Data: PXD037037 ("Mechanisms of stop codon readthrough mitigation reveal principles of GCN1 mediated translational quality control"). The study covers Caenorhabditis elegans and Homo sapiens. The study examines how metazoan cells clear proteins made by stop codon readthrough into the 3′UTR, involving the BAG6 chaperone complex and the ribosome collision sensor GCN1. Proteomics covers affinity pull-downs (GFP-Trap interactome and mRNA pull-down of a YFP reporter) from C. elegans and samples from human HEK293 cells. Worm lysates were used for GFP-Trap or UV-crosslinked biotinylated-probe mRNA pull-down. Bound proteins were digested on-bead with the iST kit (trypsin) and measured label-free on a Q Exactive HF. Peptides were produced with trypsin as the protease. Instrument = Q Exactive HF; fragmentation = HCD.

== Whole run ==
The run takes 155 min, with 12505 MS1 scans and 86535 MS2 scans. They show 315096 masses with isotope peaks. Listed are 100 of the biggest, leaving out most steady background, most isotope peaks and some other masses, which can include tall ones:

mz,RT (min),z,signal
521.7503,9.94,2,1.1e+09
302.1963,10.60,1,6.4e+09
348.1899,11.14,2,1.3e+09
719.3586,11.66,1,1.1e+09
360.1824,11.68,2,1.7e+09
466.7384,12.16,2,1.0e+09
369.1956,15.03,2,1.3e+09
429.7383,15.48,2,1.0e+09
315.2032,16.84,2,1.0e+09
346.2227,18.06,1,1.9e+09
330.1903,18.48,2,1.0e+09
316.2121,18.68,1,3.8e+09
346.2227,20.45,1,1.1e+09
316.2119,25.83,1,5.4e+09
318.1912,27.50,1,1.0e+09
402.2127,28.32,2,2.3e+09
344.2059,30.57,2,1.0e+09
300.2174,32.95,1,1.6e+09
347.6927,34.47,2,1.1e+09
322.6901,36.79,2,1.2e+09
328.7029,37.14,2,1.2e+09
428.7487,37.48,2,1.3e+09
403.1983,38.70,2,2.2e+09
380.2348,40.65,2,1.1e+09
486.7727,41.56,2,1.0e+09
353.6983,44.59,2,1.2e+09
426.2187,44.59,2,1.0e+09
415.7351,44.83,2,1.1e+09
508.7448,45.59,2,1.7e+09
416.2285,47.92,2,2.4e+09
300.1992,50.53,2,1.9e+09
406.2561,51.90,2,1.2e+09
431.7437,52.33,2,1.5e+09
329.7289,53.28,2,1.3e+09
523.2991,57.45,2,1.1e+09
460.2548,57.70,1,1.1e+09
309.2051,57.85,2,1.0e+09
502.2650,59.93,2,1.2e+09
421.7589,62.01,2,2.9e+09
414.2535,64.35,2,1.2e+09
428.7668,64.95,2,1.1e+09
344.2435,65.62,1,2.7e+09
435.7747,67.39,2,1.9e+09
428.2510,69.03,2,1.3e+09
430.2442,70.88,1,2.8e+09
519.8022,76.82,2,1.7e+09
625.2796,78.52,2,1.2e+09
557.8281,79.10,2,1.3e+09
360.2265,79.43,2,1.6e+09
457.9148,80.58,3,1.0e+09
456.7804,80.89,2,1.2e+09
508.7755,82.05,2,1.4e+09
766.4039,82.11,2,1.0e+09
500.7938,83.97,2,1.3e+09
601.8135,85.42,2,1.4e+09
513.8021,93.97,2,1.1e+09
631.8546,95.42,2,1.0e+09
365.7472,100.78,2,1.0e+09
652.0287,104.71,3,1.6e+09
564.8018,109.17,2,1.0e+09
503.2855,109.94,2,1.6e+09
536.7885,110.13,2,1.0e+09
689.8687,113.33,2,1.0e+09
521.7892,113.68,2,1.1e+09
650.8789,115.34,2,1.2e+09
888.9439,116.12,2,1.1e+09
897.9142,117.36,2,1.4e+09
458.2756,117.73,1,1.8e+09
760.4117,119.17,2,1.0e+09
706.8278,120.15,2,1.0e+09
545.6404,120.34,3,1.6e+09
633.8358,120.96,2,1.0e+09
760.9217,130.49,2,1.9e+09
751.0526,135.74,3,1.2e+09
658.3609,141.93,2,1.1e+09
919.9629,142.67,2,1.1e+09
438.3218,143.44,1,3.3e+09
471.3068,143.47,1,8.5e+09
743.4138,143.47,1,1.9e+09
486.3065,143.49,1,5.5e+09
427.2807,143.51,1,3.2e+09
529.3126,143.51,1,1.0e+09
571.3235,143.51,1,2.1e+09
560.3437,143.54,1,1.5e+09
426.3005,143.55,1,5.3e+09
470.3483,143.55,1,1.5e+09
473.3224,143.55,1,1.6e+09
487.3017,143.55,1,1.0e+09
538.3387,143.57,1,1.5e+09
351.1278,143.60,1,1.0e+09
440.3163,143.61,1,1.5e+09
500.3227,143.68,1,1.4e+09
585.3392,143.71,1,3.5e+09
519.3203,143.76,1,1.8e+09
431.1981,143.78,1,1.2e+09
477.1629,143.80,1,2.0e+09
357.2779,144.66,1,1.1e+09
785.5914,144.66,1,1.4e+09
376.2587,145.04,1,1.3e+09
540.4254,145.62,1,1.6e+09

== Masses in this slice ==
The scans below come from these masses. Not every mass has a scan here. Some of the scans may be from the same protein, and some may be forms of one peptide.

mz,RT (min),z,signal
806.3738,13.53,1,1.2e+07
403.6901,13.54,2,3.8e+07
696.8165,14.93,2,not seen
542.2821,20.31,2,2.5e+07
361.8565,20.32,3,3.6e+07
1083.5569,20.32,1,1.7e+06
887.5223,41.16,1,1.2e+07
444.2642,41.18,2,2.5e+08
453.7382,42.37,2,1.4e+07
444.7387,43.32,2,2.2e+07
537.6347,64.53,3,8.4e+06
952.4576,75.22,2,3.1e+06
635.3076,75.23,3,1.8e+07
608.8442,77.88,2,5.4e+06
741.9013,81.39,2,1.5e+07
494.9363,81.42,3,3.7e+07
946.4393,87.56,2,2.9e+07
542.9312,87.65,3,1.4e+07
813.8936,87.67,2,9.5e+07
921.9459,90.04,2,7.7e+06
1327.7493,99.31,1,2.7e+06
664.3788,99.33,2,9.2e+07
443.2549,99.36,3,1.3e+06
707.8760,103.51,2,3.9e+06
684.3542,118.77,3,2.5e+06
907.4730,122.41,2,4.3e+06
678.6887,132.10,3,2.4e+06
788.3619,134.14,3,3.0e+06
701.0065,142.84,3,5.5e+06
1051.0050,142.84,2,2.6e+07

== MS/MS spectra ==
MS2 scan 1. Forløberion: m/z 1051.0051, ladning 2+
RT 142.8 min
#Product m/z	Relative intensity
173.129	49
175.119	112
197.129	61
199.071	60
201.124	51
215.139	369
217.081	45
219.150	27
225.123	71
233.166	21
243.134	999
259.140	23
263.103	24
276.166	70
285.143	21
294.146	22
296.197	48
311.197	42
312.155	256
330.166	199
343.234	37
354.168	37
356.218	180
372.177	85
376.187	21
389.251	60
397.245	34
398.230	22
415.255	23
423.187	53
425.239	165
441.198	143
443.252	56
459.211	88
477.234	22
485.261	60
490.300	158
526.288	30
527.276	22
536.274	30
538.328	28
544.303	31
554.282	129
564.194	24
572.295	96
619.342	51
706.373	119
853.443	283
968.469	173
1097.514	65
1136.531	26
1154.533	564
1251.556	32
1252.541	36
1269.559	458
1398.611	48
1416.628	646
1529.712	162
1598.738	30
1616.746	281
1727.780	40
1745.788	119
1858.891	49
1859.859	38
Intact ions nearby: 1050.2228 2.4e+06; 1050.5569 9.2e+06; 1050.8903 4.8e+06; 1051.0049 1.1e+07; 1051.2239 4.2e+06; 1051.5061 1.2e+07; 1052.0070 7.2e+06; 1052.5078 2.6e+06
Peak annotations: 175.119 is y(1) +R; 276.166 is y(2) +T; 389.251 is y(3) +L; 490.300 is y(4) +T; 619.342 is y(5) +E; 706.373 is y(6) +S; 853.443 is y(7) +F; 968.469 is y(8) +D; 1097.514 is y(9) +E; 1154.533 is y(10) +G; 1269.559 is y(11) +D; 1416.628 is y(12) +F; 1529.712 is y(13) +L; 1616.746 is y(14) +S; 1745.788 is y(15) +E; 243.134 is b(2) +IE; 356.218 is b(3) +I; 485.261 is b(4) +E; 572.295 is b(5) +S; 259.140 is y(2)-NH3; 1136.531 is y(10)-H2O; 1251.556 is y(11)-H2O; 1252.541 is y(11)-NH3; 1398.611 is y(12)-H2O; 1598.738 is y(14)-H2O; 1727.780 is y(15)-H2O; 225.123 is b(2)-H2O; 554.282 is b(5)-H2O; 215.139 is a(2); 173.129 is int. SL-CO; 199.071 is int. ES-H2O; 201.124 is int. SL; 217.081 is int. ES; 263.103 is int. FD; 312.155 is int. IES-H2O; 330.166 is int. IES; 354.168 is int. EIE-H2O; 372.177 is int. EIE; 376.187 is int. LFD; 443.252 is int. IESL; 459.211 is int. EIES; 477.234 is int. ESLF
Interpretation: IEIESLFDGEDFSETLTR
Chance of being right: 99%
Runners-up: none found

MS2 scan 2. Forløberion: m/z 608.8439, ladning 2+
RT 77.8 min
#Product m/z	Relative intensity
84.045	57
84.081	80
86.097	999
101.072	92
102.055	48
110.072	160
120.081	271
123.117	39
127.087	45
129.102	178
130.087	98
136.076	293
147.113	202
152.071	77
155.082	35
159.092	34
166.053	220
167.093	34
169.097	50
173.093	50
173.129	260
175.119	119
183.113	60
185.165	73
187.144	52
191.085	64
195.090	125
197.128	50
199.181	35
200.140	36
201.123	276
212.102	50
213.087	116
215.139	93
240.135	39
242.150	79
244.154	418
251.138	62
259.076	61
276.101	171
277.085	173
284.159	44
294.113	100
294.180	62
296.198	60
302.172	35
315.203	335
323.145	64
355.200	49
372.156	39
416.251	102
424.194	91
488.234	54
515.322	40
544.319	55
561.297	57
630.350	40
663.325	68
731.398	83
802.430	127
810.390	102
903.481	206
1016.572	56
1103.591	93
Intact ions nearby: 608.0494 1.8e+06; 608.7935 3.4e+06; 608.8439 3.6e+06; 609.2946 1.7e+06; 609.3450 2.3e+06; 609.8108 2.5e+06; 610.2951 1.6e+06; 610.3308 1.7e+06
Peak annotations: 147.113 is y(1) +K; 315.203 is y(3) +PA; 416.251 is y(4) +T; 515.322 is y(5) +V; 630.350 is y(6) +D; 731.398 is y(7) +T; 802.430 is y(8) +A; 903.481 is y(9) +T; 1016.572 is y(10) +I; 1103.591 is y(11) +S; 201.123 is b(2) +IS; 129.102 is y(1)-H2O; 130.087 is y(1)-NH3; 200.140 is y(2)-H2O; 183.113 is b(2)-H2O; 296.198 is b(3)-H2O; 173.129 is a(2); 155.082 is int. TA-H2O; 169.097 is int. PA; 173.093 is int. TA; 187.144 is int. IT-CO; 197.128 is int. IT-H2O; 215.139 is int. IT; 284.159 is int. SIT-H2O; 302.172 is int. SIT; 84.081 is K-NH3 immonium; 86.097 is L/I immonium
Interpretation: ISITATDVTPAK
Chance of being right: 99%
Runners-up: none found

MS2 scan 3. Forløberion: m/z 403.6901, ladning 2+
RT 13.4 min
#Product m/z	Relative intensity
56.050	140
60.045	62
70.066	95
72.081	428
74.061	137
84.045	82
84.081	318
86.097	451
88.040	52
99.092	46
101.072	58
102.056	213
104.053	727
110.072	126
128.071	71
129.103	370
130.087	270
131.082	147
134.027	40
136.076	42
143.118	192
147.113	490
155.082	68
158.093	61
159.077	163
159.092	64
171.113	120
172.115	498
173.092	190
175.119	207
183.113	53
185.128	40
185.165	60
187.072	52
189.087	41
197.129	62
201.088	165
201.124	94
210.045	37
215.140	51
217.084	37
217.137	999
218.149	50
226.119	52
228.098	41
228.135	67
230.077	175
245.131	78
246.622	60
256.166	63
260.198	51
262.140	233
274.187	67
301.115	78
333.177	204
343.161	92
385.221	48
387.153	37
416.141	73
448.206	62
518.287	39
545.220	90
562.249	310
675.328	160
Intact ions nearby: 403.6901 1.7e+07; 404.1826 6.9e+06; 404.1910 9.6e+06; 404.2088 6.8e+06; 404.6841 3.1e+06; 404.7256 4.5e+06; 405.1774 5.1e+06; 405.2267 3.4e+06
Peak annotations: 147.113 is y(1) +K; 262.140 is y(2) +D; 333.177 is y(3) +A; 448.206 is y(4) +D; 562.249 is y(5) +N; 675.328 is y(6) +I; 245.131 is b(2) +MI; 129.103 is y(1)-H2O; 130.087 is y(1)-NH3; 545.220 is y(5)-NH3; 217.137 is a(2); 159.077 is int. DA-CO; 187.072 is int. DA; 228.135 is int. IN; 230.077 is int. ND; 301.115 is int. NDA; 343.161 is int. IND; 416.141 is int. NDAD; 84.081 is K-NH3 immonium; 86.097 is L/I immonium; 88.040 is D immonium; 104.053 is M immonium
Interpretation: MINDADK
Chance of being right: 99%
Runners-up: none found

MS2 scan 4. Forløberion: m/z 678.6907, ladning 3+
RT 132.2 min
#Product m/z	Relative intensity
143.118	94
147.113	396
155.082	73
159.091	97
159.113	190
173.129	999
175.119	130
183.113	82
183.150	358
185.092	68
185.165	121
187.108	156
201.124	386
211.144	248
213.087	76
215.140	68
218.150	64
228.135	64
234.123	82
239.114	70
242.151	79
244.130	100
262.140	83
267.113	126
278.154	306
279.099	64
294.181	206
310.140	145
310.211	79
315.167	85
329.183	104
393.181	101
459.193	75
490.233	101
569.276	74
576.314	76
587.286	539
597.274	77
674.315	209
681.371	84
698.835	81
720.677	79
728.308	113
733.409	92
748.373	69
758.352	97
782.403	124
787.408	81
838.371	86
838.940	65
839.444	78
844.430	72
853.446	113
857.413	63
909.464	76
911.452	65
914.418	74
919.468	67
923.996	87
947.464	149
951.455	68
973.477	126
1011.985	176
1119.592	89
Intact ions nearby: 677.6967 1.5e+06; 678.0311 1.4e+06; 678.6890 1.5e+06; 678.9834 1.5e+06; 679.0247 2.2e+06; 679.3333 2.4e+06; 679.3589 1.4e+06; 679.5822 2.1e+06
Peak annotations: 147.113 is y(1) +K; 278.154 is y(2) +M; 393.181 is y(3) +D; 490.233 is y(4) +P; 587.286 is y(5) +P; 674.315 is y(6) +S; 787.408 is y(7) +L; 973.477 is y(8) +W; 698.835 is y(12)(2+); 748.373 is y(13)(2+) +V; 853.446 is y(15)(2+) +PI; 201.124 is b(2) +SI; 329.183 is b(3) +Q; 569.276 is y(5)-H2O; 844.430 is y(15)-H2O(2+); 183.113 is b(2)-H2O; 173.129 is a(2); 183.150 is int. PI-CO; 185.092 is int. SP; 211.144 is int. PI; 213.087 is int. PD; 242.151 is int. IQ; 310.140 is int. PPD; 310.211 is int. PIV; 315.167 is int. VTN; 159.091 is W immonium
Interpretation: SIQPIVTNAHWLSPPDMK
Chance of being right: 99%
Runners-up: none found

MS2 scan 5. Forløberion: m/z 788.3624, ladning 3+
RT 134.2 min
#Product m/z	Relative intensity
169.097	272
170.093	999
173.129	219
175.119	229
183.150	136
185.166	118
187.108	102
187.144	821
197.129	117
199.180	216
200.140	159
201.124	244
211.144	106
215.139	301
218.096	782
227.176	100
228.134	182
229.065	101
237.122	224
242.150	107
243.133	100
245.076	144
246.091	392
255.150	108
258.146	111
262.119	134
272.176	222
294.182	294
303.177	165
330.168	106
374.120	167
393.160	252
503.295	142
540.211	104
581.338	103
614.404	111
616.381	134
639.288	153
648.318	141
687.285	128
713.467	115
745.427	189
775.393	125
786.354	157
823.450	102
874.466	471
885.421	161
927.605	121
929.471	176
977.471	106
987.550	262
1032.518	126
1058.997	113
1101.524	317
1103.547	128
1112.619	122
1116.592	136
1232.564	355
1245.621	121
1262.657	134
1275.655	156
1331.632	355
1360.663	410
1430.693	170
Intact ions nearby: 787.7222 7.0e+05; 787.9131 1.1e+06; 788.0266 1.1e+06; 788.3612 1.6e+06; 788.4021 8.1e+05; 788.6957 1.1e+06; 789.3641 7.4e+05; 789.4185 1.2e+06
Peak annotations: 294.182 is y(2) +FK; 929.471 is y(8); 1101.524 is y(10) +GD; 1232.564 is y(11) +M; 1331.632 is y(12) +V; 1430.693 is y(13) +V; 1058.997 is y(20)(2+); 246.091 is b(2) +NM; 393.160 is b(3) +F; 229.065 is b(2)-NH3; 218.096 is a(2)
Interpretation: NMFNSSGGHVVMGDSFNSSLFK via the M+1 peak
Chance of being right: 90%
Runners-up: none found

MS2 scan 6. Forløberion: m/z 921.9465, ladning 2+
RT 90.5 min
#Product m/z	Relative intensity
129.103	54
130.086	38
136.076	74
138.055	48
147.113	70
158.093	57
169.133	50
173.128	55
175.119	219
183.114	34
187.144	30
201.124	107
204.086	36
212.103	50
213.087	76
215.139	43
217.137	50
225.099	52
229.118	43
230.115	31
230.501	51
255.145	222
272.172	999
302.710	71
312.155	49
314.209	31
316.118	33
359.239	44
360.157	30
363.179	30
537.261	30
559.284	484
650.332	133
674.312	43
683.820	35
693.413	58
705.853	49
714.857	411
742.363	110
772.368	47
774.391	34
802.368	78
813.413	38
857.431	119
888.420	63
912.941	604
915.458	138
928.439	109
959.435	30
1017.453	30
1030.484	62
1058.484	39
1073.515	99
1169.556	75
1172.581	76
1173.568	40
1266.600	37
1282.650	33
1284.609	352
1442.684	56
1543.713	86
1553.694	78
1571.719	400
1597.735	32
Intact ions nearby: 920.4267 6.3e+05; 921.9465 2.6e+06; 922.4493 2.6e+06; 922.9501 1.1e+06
Peak annotations: 175.119 is y(1) +R; 272.172 is y(2) +P; 559.284 is y(5) +SAE; 674.312 is y(6) +D; 802.368 is y(8) +GA; 915.458 is y(9) +I; 1030.484 is y(10) +D; 650.332 is y(12)(2+) +LR; 714.857 is y(13)(2+) +E; 772.368 is y(14)(2+) +D; 857.431 is y(16)(2+) +VA; 229.118 is b(2) +EV; 813.413 is b(7); 928.439 is b(8) +D; 1284.609 is b(12); 1442.684 is b(14) +SA; 1571.719 is b(15) +E; 158.093 is y(1)-NH3; 255.145 is y(2)-NH3; 1169.556 is y(11)-NH3; 1282.650 is y(12)-NH3; 705.853 is y(13)-H2O(2+); 1597.735 is y(15)-NH3; 1266.600 is b(12)-H2O; 1553.694 is b(15)-H2O; 201.124 is a(2); 912.941 is parent-H2O(2+)
Interpretation: EVADELRDIGADSAEPR
Chance of being right: 99%
Runners-up: none found

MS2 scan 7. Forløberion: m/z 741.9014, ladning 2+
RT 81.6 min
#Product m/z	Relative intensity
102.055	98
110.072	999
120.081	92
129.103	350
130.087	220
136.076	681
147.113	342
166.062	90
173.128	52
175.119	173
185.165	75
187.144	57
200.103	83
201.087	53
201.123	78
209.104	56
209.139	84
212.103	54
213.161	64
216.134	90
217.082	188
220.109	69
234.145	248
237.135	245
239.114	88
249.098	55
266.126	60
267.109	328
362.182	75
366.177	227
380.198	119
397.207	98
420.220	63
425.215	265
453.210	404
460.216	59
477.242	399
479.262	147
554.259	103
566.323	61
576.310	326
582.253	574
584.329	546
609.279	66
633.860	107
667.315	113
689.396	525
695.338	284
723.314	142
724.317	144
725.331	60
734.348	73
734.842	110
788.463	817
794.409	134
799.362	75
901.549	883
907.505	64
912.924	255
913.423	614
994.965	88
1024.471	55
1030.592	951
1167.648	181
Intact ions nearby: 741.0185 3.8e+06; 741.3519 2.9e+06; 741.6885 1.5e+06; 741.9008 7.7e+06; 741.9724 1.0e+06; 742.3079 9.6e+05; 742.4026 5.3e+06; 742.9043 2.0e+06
Peak annotations: 175.119 is y(1) +R; 420.220 is y(4) +GST; 477.242 is y(5) +G; 576.310 is y(6) +V; 689.396 is y(7) +L; 788.463 is y(8) +V; 901.549 is y(9) +I; 1030.592 is y(10) +E; 1167.648 is y(11) +H; 584.329 is y(11)(2+); 633.860 is y(12)(2+) +V; 217.082 is b(2) +TD; 453.210 is b(4) +VH; 582.253 is b(5) +E; 695.338 is b(6) +I; 794.409 is b(7) +V; 460.216 is y(5)-NH3; 425.215 is a(4); 554.259 is a(5); 185.165 is int. IV-CO; 209.139 is int. VH-CO; 213.161 is int. IV; 237.135 is int. VH; 239.114 is int. HE-CO; 249.098 is int. HE-H2O; 267.109 is int. HE; 366.177 is int. VHE; 479.262 is int. VHEI; 102.055 is E immonium; 110.072 is H immonium
Interpretation: TDVHEIVLVGGSTR
Chance of being right: 99%
Runners-up: none found

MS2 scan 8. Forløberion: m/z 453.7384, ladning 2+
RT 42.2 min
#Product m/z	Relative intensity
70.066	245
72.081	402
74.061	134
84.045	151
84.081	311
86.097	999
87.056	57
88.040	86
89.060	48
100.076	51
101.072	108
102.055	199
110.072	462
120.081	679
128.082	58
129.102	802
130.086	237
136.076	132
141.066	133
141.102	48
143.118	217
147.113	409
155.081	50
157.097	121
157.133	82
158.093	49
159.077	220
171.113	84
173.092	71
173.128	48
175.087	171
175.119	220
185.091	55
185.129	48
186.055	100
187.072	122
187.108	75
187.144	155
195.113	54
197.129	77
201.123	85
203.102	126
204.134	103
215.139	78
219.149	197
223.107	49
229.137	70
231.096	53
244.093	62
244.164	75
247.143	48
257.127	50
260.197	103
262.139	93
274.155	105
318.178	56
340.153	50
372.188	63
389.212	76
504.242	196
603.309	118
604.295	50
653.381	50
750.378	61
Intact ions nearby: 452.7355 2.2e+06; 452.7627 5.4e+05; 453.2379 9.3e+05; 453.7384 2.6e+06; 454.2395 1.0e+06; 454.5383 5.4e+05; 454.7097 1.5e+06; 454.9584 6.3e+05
Peak annotations: 147.113 is y(1) +K; 204.134 is y(2) +G; 318.178 is y(3) +N; 389.212 is y(4) +A; 195.113 is y(4)(2+); 504.242 is y(5) +D; 603.309 is y(6) +V; 750.378 is y(7) +F; 157.097 is b(2) +GV; 130.086 is y(1)-NH3; 187.108 is y(2)-NH3; 372.188 is y(4)-NH3; 129.102 is a(2); 72.081 is V immonium; 84.081 is K-NH3 immonium; 87.056 is N immonium; 88.040 is D immonium; 120.081 is F immonium
Interpretation: GVFVDANGK
Chance of being right: 99%
Runners-up: none found

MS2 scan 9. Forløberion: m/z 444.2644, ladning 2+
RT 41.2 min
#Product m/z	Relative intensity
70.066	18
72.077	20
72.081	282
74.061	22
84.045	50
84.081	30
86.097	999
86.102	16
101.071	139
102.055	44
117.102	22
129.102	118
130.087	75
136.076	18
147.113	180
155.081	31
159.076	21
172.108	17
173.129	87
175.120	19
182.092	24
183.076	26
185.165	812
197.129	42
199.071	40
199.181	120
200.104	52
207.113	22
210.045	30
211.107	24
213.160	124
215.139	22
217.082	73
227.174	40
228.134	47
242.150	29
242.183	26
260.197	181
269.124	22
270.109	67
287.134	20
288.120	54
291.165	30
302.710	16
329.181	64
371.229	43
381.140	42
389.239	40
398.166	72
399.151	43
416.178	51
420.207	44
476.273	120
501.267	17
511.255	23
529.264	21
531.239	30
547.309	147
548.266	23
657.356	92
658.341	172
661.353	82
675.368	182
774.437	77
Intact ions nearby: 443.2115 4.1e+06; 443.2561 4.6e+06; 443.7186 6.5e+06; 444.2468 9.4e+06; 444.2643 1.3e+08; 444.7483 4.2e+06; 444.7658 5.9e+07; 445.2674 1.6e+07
Peak annotations: 147.113 is y(1) +K; 260.197 is y(2) +L; 389.239 is y(3) +E; 476.273 is y(4) +S; 547.309 is y(5) +A; 675.368 is y(6) +Q; 774.437 is y(7) +V; 213.160 is b(2) +LV; 129.102 is y(1)-H2O; 130.087 is y(1)-NH3; 371.229 is y(3)-H2O; 657.356 is y(6)-H2O; 658.341 is y(6)-NH3; 329.181 is y(6)-H2O(2+); 185.165 is a(2); 159.076 is int. AS; 172.108 is int. QA-CO; 199.071 is int. SE-H2O; 200.104 is int. QA; 217.082 is int. SE; 228.134 is int. VQ; 269.124 is int. QAS-H2O; 270.109 is int. ASE-H2O; 287.134 is int. QAS; 288.120 is int. ASE; 416.178 is int. QASE; 72.081 is V immonium; 84.045 is E-H2O immonium; 84.081 is K-NH3 immonium; 86.097 is L/I immonium; 101.071 is Q immonium; 102.055 is E immonium
Interpretation: LVQASELK
Chance of being right: 99%
Runners-up: none found

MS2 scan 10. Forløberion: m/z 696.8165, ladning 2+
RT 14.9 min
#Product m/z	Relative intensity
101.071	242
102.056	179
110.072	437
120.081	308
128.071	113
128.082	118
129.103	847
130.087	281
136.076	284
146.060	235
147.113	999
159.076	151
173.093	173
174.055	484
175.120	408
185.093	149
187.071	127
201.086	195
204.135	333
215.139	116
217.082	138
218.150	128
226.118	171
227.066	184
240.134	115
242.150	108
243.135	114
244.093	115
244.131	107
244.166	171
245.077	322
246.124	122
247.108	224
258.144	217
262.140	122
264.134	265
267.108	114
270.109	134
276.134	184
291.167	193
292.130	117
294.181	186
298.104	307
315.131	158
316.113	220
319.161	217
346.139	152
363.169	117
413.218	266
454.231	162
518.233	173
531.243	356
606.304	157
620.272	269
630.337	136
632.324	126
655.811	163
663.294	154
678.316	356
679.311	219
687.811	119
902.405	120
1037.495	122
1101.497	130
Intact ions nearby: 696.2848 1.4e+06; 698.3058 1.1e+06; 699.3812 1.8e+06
Peak annotations: 147.113 is y(1) +K; 413.218 is y(3) +HE; 902.405 is y(7); 1101.497 is y(9) +AQ; 292.130 is b(2) +QY; 363.169 is b(3) +A; 129.103 is y(1)-H2O; 130.087 is y(1)-NH3; 258.144 is y(2)-H2O; 346.139 is b(3)-NH3; 101.071 is a(1); 264.134 is a(2); 687.811 is parent-H2O(2+); 315.131 is int. AQD; 102.056 is E immonium; 110.072 is H immonium; 136.076 is Y immonium
Interpretation: QYAQDM[Oxidation]QVHEK
Chance of being right: 98%
Runners-up: none found

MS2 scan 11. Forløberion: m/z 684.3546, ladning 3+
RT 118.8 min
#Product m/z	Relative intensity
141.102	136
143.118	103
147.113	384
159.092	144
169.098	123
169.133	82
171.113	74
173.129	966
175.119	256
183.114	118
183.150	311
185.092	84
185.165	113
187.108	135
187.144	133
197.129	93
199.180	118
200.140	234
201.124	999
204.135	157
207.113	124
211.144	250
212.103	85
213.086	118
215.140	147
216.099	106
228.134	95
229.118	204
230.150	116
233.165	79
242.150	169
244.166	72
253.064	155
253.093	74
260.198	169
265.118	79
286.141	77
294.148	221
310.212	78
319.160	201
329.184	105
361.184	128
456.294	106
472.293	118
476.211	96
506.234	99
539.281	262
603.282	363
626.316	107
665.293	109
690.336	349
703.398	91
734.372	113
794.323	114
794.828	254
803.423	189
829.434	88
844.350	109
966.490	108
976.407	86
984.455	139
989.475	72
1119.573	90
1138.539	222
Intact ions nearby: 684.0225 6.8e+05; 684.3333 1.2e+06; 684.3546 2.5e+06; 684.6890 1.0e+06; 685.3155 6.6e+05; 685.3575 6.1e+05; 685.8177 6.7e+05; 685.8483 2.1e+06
Peak annotations: 147.113 is y(1) +K; 294.148 is y(2) +M[Oxidation]; 506.234 is y(4) +PD; 603.282 is y(5) +P; 989.475 is y(8) +WLS; 201.124 is b(2) +SI; 329.184 is b(3) +Q; 230.150 is y(2)-CH4SO; 539.281 is y(5)-CH4SO; 626.316 is y(6)-CH4SO; 183.114 is b(2)-H2O; 173.129 is a(2); 310.212 is int. PIV; 159.092 is W immonium
Interpretation: SIQPIVTNAHWLSPPDM[Oxidation]K via the M+1 peak
Chance of being right: 75%
Runners-up: none found

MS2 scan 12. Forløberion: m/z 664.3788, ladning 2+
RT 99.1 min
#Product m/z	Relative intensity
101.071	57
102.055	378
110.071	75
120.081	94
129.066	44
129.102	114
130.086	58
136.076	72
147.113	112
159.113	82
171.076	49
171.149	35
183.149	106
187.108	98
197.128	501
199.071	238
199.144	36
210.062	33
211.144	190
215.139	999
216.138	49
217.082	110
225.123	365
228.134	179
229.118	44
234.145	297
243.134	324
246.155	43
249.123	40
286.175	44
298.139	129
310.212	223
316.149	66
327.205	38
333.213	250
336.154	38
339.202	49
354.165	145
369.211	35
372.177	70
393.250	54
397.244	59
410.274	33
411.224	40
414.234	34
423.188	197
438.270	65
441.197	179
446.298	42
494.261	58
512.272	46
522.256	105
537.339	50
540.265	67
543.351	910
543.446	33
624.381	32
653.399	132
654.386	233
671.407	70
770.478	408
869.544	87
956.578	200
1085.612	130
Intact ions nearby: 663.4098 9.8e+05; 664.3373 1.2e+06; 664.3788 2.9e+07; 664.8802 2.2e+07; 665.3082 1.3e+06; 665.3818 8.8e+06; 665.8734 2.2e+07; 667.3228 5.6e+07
Peak annotations: 147.113 is y(1) +K; 234.145 is y(2) +S; 333.213 is y(3) +V; 446.298 is y(4) +I; 543.351 is y(5) +P; 671.407 is y(6) +Q; 770.478 is y(7) +V; 869.544 is y(8) +V; 956.578 is y(9) +S; 1085.612 is y(10) +E; 243.134 is b(2) +EL; 372.177 is b(3) +E; 129.102 is y(1)-H2O; 130.086 is y(1)-NH3; 653.399 is y(6)-H2O; 654.386 is y(6)-NH3; 327.205 is y(6)-H2O(2+); 225.123 is b(2)-H2O; 354.165 is b(3)-H2O; 441.197 is b(4)-H2O; 540.265 is b(5)-H2O; 102.055 is a(1); 215.139 is a(2); 159.113 is int. SV-CO; 171.149 is int. VV-CO; 183.149 is int. PI-CO; 187.108 is int. SV; 199.071 is int. ES-H2O; 199.144 is int. VV; 211.144 is int. PI; 217.082 is int. ES; 228.134 is int. VQ; 286.175 is int. SVV; 298.139 is int. ESV-H2O; 310.212 is int. PIV; 316.149 is int. ESV; 339.202 is int. QPI; 397.244 is int. PIVS; 414.234 is int. SVVQ; 438.270 is int. VQPI; 101.071 is Q immonium
Interpretation: ELESVVQPIVSK
Chance of being right: 99%
Runners-up: none found

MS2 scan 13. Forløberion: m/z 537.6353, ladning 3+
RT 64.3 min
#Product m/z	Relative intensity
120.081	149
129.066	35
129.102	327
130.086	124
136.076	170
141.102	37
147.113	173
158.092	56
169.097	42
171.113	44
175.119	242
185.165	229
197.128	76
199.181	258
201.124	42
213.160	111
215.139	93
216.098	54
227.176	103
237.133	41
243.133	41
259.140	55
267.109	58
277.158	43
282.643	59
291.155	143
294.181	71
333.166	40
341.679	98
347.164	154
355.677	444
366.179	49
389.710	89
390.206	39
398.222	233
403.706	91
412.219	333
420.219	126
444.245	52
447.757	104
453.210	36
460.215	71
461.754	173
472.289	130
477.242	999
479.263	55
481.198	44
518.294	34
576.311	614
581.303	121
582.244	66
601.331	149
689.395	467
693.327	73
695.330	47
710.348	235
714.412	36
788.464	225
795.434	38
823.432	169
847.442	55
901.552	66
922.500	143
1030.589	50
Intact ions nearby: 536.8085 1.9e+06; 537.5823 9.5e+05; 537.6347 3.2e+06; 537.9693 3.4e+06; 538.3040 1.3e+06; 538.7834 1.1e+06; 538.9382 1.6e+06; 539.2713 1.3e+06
Against scan 7, the neutral mass is about 128.10 Da heavier. The peaks in common include that scan's y(1), y(4), y(5), y(6), y(7), y(8), y(9) and y(10). Shifted by that mass: scan 7's b(4) to 581.303 (b(5) here), b(5) to 710.348 (b(6) here), b(6) to 823.432 (b(7) here), b(7) to 922.500 (b(8) here).
Peak annotations: 175.119 is y(1) +R; 420.219 is y(4) +GST; 477.242 is y(5) +G; 576.311 is y(6) +V; 689.395 is y(7) +L; 788.464 is y(8) +V; 901.552 is y(9) +I; 1030.589 is y(10) +E; 444.245 is b(4); 581.303 is b(5) +H; 291.155 is b(5)(2+); 710.348 is b(6) +E; 355.677 is b(6)(2+); 823.432 is b(7) +I; 412.219 is b(7)(2+); 922.500 is b(8) +V; 461.754 is b(8)(2+); 518.294 is b(9)(2+) +L; 158.092 is y(1)-NH3; 259.140 is y(2)-NH3; 460.215 is y(5)-NH3; 282.643 is b(5)-NH3(2+); 693.327 is b(6)-NH3; 347.164 is b(6)-NH3(2+); 403.706 is b(7)-NH3(2+); 795.434 is a(7); 185.165 is int. IV-CO; 213.160 is int. IV; 215.139 is int. EI-CO; 237.133 is int. VH; 243.133 is int. EI; 267.109 is int. HE; 366.179 is int. VHE; 453.210 is int. TDVH; 479.263 is int. VHEI
Interpretation: KTDVHEIVLVGGSTR
Chance of being right: 99%
Runners-up: none found

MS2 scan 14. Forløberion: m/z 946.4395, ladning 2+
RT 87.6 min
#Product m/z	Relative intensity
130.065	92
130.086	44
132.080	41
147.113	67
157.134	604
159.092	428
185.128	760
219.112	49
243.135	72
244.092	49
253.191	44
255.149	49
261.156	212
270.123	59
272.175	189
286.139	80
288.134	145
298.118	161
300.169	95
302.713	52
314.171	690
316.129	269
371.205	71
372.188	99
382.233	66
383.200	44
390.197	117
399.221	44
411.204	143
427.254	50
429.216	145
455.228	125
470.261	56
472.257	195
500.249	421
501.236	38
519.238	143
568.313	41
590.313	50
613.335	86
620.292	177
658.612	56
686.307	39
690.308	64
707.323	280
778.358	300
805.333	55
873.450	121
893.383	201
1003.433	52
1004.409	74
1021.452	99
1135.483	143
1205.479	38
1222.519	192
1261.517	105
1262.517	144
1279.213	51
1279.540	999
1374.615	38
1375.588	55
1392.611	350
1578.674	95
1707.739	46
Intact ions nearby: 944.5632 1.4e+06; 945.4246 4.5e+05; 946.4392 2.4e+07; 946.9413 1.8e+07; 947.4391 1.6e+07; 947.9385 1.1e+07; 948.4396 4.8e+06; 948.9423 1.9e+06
Peak annotations: 147.113 is y(1) +K; 261.156 is y(2) +N; 390.197 is y(3) +E; 519.238 is y(4) +E; 620.292 is y(5) +T; 707.323 is y(6) +S; 778.358 is y(7) +A; 893.383 is y(8) +D; 1021.452 is y(9) +Q; 1135.483 is y(10) +N; 1222.519 is y(11) +S; 1279.540 is y(12) +G; 1392.611 is y(13) +L; 1707.739 is y(15) +EW; 185.128 is b(2) +AI; 314.171 is b(3) +E; 500.249 is b(4) +W; 613.335 is b(5) +L; 130.086 is y(1)-NH3; 372.188 is y(3)-H2O; 501.236 is y(4)-H2O; 1003.433 is y(9)-H2O; 1004.409 is y(9)-NH3; 1205.479 is y(11)-NH3; 1261.517 is y(12)-H2O; 1262.517 is y(12)-NH3; 1374.615 is y(13)-H2O; 1375.588 is y(13)-NH3; 157.134 is a(2); 472.257 is a(4); 243.135 is int. IE; 244.092 is int. QD; 272.175 is int. WL-CO; 288.134 is int. EW-CO; 298.118 is int. EW-H2O; 300.169 is int. WL; 316.129 is int. EW; 411.204 is int. IEW-H2O; 429.216 is int. IEW; 159.092 is W immonium
Interpretation: AIEWLGSNQDASTEENK
Chance of being right: 99%
Runners-up: none found

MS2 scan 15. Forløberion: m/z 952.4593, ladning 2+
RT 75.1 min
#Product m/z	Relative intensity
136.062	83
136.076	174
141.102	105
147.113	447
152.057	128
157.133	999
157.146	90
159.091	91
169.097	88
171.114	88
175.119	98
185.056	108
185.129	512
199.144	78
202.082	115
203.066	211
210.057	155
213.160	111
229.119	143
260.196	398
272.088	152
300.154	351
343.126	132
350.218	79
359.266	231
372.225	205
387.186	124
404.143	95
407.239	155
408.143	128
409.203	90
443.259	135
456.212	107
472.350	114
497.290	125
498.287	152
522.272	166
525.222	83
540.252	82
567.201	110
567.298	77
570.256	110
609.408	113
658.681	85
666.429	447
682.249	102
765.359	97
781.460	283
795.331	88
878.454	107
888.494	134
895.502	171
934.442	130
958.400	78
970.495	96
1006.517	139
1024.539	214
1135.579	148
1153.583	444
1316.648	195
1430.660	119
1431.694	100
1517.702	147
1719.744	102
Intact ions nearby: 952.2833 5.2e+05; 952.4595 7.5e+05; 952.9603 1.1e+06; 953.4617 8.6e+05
Peak annotations: 147.113 is y(1) +K; 260.196 is y(2) +I; 359.266 is y(3) +V; 472.350 is y(4) +L; 609.408 is y(5) +H; 666.429 is y(6) +G; 781.460 is y(7) +N[Deamidated]; 895.502 is y(8) +N; 1024.539 is y(9) +E; 1153.583 is y(10) +E; 1316.648 is y(11) +Y; 185.129 is b(2) +AI; 300.154 is b(3) +D; 387.186 is b(4) +S; 1135.579 is y(10)-H2O; 456.212 is b(5)-H2O; 570.256 is b(6)-H2O; 157.133 is a(2); 185.056 is int. DS-H2O; 202.082 is int. SN; 203.066 is int. DS; 213.160 is int. LV; 229.119 is int. ID; 350.218 is int. HLV; 404.143 is int. DSSN; 407.239 is int. GHLV; 136.076 is Y immonium
Interpretation: AIDSSNYEENN[Deamidated]GHLVIK
Chance of being right: 99%
Runners-up: none found

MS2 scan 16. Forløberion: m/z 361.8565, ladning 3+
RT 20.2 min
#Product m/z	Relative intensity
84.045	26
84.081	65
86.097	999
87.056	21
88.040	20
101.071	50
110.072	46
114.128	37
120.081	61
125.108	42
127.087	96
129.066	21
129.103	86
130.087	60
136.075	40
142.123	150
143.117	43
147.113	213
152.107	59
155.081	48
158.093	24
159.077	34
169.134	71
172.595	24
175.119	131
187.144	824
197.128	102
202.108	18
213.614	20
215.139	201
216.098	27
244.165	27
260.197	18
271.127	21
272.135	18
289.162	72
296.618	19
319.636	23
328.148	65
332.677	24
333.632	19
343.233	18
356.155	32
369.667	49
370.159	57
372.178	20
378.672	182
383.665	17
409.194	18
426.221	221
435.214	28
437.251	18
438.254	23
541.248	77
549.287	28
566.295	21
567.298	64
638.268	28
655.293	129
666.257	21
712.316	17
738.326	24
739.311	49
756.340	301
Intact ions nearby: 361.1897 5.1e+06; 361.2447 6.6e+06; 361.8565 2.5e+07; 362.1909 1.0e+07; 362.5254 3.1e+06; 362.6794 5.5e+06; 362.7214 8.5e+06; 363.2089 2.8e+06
Peak annotations: 175.119 is y(1) +R; 289.162 is y(2) +N; 426.221 is y(3) +H; 213.614 is y(3)(2+); 541.248 is y(4) +D; 271.127 is y(4)(2+); 655.293 is y(5) +N; 328.148 is y(5)(2+); 756.340 is y(6) +T; 378.672 is y(6)(2+); 435.214 is y(7)(2+) +I; 215.139 is b(2) +LT; 158.093 is y(1)-NH3; 272.135 is y(2)-NH3; 409.194 is y(3)-NH3; 638.268 is y(5)-NH3; 319.636 is y(5)-NH3(2+); 738.326 is y(6)-H2O; 739.311 is y(6)-NH3; 369.667 is y(6)-H2O(2+); 370.159 is y(6)-NH3(2+); 197.128 is b(2)-H2O; 187.144 is a(2); 216.098 is int. TN; 86.097 is L/I immonium; 87.056 is N immonium; 88.040 is D immonium; 110.072 is H immonium
Interpretation: LTITNDHNR
Chance of being right: 99%
Runners-up: none found

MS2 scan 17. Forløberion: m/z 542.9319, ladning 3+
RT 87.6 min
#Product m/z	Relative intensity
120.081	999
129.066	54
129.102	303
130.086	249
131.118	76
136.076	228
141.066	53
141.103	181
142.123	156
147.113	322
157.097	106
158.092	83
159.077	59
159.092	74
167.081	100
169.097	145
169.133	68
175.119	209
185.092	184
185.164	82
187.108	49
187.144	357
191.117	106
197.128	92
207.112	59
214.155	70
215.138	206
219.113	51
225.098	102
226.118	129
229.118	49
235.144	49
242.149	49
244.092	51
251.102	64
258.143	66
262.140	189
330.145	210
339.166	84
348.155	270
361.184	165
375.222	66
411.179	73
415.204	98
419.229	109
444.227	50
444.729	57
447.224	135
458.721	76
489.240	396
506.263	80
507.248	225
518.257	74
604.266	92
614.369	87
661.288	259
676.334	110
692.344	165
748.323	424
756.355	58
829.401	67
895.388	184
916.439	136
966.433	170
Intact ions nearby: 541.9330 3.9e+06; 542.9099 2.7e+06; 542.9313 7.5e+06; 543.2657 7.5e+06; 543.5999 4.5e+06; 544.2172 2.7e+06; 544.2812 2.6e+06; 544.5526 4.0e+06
Peak annotations: 175.119 is y(1) +R; 361.184 is y(3) +GE; 489.240 is y(4) +Q; 604.266 is y(5) +D; 661.288 is y(6) +G; 748.323 is y(7) +S; 895.388 is y(8) +F; 966.433 is y(9) +A; 215.138 is b(2) +IT; 158.092 is y(1)-NH3; 197.128 is b(2)-H2O; 187.144 is a(2); 157.097 is int. PS-CO; 167.081 is int. PS-H2O; 185.092 is int. PS; 191.117 is int. AF-CO; 219.113 is int. AF; 244.092 is int. DQ; 251.102 is int. SY; 330.145 is int. PSY-H2O; 348.155 is int. PSY; 447.224 is int. PSYV; 518.257 is int. PSYVA; 120.081 is F immonium; 136.076 is Y immonium
Interpretation: ITPSYVAFSGDQGER
Chance of being right: 99%
Runners-up: none found

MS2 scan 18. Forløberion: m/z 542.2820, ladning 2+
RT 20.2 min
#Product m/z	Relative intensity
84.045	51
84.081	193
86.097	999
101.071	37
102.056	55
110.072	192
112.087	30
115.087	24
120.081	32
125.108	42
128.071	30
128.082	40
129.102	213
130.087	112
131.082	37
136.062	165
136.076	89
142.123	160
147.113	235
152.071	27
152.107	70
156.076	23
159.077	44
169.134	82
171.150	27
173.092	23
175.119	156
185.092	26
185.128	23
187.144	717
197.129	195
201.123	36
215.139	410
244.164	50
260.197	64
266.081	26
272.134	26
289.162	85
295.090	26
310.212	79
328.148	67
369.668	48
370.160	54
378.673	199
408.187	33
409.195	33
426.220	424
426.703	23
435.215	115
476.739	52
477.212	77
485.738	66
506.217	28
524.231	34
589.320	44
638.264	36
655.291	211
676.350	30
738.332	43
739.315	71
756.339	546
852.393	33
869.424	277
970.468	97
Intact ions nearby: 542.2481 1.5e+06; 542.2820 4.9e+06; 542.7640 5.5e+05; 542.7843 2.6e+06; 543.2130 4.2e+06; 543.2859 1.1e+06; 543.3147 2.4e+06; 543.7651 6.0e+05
Same neutral mass as scan 16, in a different charge state and at about the same time. Recurring here: scan 16's y(1), y(2), y(3), y(5), y(5)(2+), y(6), y(6)(2+) and y(7)(2+).
Peak annotations: 175.119 is y(1) +R; 289.162 is y(2) +N; 426.220 is y(3) +H; 655.291 is y(5) +ND; 328.148 is y(5)(2+); 756.339 is y(6) +T; 378.673 is y(6)(2+); 869.424 is y(7) +I; 435.215 is y(7)(2+); 970.468 is y(8) +T; 485.738 is y(8)(2+); 215.139 is b(2) +LT; 272.134 is y(2)-NH3; 409.195 is y(3)-NH3; 638.264 is y(5)-NH3; 738.332 is y(6)-H2O; 739.315 is y(6)-NH3; 369.668 is y(6)-H2O(2+); 370.160 is y(6)-NH3(2+); 852.393 is y(7)-NH3; 426.703 is y(7)-NH3(2+); 476.739 is y(8)-H2O(2+); 197.129 is b(2)-H2O; 310.212 is b(3)-H2O; 187.144 is a(2); 86.097 is L/I immonium; 110.072 is H immonium; 112.087 is R-NH3 immonium
Interpretation: LTITNDHNR
Chance of being right: 99%
Runners-up: none found

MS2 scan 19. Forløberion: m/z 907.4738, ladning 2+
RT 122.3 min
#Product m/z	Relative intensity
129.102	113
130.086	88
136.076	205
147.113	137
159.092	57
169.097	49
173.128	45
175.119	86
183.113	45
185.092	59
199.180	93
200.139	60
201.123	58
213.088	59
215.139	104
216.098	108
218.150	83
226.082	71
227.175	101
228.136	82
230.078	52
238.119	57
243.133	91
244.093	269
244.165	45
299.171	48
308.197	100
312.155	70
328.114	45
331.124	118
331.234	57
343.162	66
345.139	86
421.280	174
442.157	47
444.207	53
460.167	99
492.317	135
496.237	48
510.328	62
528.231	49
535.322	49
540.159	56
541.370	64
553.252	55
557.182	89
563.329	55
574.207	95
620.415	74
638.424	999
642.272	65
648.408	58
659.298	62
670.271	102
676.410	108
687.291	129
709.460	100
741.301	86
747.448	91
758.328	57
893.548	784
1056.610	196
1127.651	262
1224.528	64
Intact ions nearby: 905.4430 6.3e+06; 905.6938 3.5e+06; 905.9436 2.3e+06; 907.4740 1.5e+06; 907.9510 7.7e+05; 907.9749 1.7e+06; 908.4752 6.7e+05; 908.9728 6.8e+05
Peak annotations: 147.113 is y(1) +K; 218.150 is y(2) +A; 331.234 is y(3) +L; 541.370 is y(5) +PL; 638.424 is y(6) +P; 709.460 is y(7) +A; 893.548 is y(9) +PS; 1056.610 is y(10) +Y; 1127.651 is y(11) +A; 244.093 is b(2) +NE; 345.139 is b(3) +T; 460.167 is b(4) +D; 574.207 is b(5) +N; 687.291 is b(6) +I; 758.328 is b(7) +A; 129.102 is y(1)-H2O; 130.086 is y(1)-NH3; 200.139 is y(2)-H2O; 201.123 is y(2)-NH3; 226.082 is b(2)-H2O; 328.114 is b(3)-NH3; 442.157 is b(4)-H2O; 557.182 is b(5)-NH3; 670.271 is b(6)-NH3; 741.301 is b(7)-NH3; 216.098 is a(2); 659.298 is a(6); 169.097 is int. AP; 185.092 is int. PS; 199.180 is int. LL-CO; 227.175 is int. LL; 228.136 is int. NI; 230.078 is int. DN; 299.171 is int. NIA; 308.197 is int. PPL; 331.124 is int. TDN; 343.162 is int. DNI; 421.280 is int. PPLL; 444.207 is int. TDNI; 492.317 is int. PPLLA; 136.076 is Y immonium
Interpretation: NETDNIAYPSAPPLLAK
Chance of being right: 99%
Runners-up: none found

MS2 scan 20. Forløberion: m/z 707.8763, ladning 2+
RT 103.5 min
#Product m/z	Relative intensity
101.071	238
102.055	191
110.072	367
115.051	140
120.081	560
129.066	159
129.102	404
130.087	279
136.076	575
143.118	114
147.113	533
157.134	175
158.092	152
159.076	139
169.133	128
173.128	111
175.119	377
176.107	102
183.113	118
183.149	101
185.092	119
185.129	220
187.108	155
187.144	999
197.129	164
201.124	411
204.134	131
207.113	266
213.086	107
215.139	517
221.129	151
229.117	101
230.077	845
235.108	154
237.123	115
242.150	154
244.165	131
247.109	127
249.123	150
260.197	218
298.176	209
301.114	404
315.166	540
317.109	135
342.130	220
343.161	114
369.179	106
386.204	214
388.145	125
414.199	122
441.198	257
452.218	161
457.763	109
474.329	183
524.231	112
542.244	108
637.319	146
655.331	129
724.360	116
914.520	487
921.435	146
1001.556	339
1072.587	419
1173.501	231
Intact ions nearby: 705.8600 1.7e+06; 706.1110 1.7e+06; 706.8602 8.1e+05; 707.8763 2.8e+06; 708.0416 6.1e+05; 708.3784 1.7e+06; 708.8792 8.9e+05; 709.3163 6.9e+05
Peak annotations: 147.113 is y(1) +K; 260.197 is y(2) +I; 474.329 is y(4) +TL; 914.520 is y(8); 457.763 is y(8)(2+); 1001.556 is y(9) +S; 1072.587 is y(10) +A; 115.051 is b(2) +GG; 230.077 is b(3) +D; 343.161 is b(4) +I; 414.199 is b(5) +A; 129.102 is y(1)-H2O; 130.087 is y(1)-NH3; 315.166 is a(4); 386.204 is a(5); 342.130 is int. PDE; 441.198 is int. PDEV; 542.244 is int. PDEVT; 655.331 is int. PDEVTL; 102.055 is E immonium
Interpretation: GGDIASPDEVTLIK
Chance of being right: 99%
Runners-up: none found

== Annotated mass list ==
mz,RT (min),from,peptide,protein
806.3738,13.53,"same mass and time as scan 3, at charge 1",MINDADK,hsp-4
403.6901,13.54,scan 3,MINDADK,hsp-4
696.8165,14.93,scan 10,QYAQDM[Oxidation]QVHEK,abcf-1
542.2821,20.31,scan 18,LTITNDHNR,hsp-4
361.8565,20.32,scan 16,LTITNDHNR,hsp-4
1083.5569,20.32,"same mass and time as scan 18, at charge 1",LTITNDHNR,hsp-4
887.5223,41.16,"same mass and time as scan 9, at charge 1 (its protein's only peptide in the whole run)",LVQASELK,col-178 (rests on one peptide)
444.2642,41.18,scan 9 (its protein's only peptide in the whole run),LVQASELK,col-178 (rests on one peptide)
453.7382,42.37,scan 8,GVFVDANGK,Cuticle protein (Q19063)
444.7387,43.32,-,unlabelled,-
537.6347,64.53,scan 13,KTDVHEIVLVGGSTR,hsp-4
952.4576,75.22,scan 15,AIDSSNYEENN[Deamidated]GHLVIK,Cuticle protein (Q19063)
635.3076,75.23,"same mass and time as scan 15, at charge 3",AIDSSNYEENN[Deamidated]GHLVIK,Cuticle protein (Q19063)
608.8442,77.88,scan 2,ISITATDVTPAK,wdr-46
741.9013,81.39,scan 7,TDVHEIVLVGGSTR,hsp-4
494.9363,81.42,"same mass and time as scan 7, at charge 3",TDVHEIVLVGGSTR,hsp-4
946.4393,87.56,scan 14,AIEWLGSNQDASTEENK,hsp-4
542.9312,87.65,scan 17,ITPSYVAFSGDQGER,hsp-4
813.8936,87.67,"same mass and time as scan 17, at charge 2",ITPSYVAFSGDQGER,hsp-4
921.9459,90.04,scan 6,EVADELRDIGADSAEPR,abcf-1
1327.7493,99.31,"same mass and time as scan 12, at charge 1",ELESVVQPIVSK,hsp-4
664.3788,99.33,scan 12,ELESVVQPIVSK,hsp-4
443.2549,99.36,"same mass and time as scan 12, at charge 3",ELESVVQPIVSK,hsp-4
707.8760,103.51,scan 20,GGDIASPDEVTLIK,nrde-3
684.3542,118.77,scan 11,SIQPIVTNAHWLSPPDM[Oxidation]K via the M+1 peak (uncertain),"nrde-3, if the peptide is right"
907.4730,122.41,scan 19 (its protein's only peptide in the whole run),NETDNIAYPSAPPLLAK,Transmembrane protein 210 (Q94315) (rests on one peptide)
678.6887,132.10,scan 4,SIQPIVTNAHWLSPPDMK,nrde-3
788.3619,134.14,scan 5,NMFNSSGGHVVMGDSFNSSLFK via the M+1 peak,sec-23
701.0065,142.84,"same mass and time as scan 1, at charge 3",IEIESLFDGEDFSETLTR,hsp-4
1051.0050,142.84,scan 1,IEIESLFDGEDFSETLTR,hsp-4

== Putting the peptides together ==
- Scans 1, 3, 7, 12, 13, 14, 16, 17 and 18: 8 peptides of Endoplasmic reticulum chaperone BiP homolog (hsp-4, P20163). These scans cover residues 63-77, 309-326, 355-369, 526-534, 543-549, 603-619 and 624-635 of its 657 residues.
- Scans 4 and 20: 2 peptides of Nuclear RNAi defective-3 protein (nrde-3, Q21691). These scans cover residues 285-298 and 560-577 of its 1057 residues. Scan 11 may belong here too.
- Scans 6 and 10: 2 peptides of ABC transporter domain-containing protein (abcf-1, Q19554). These scans cover residues 190-206 and 315-325 of its 622 residues.
- Scans 8 and 15: 2 peptides of Cuticle protein (CELE_E04F6.8, Q19063). These scans cover residues 64-89 of its 128 residues.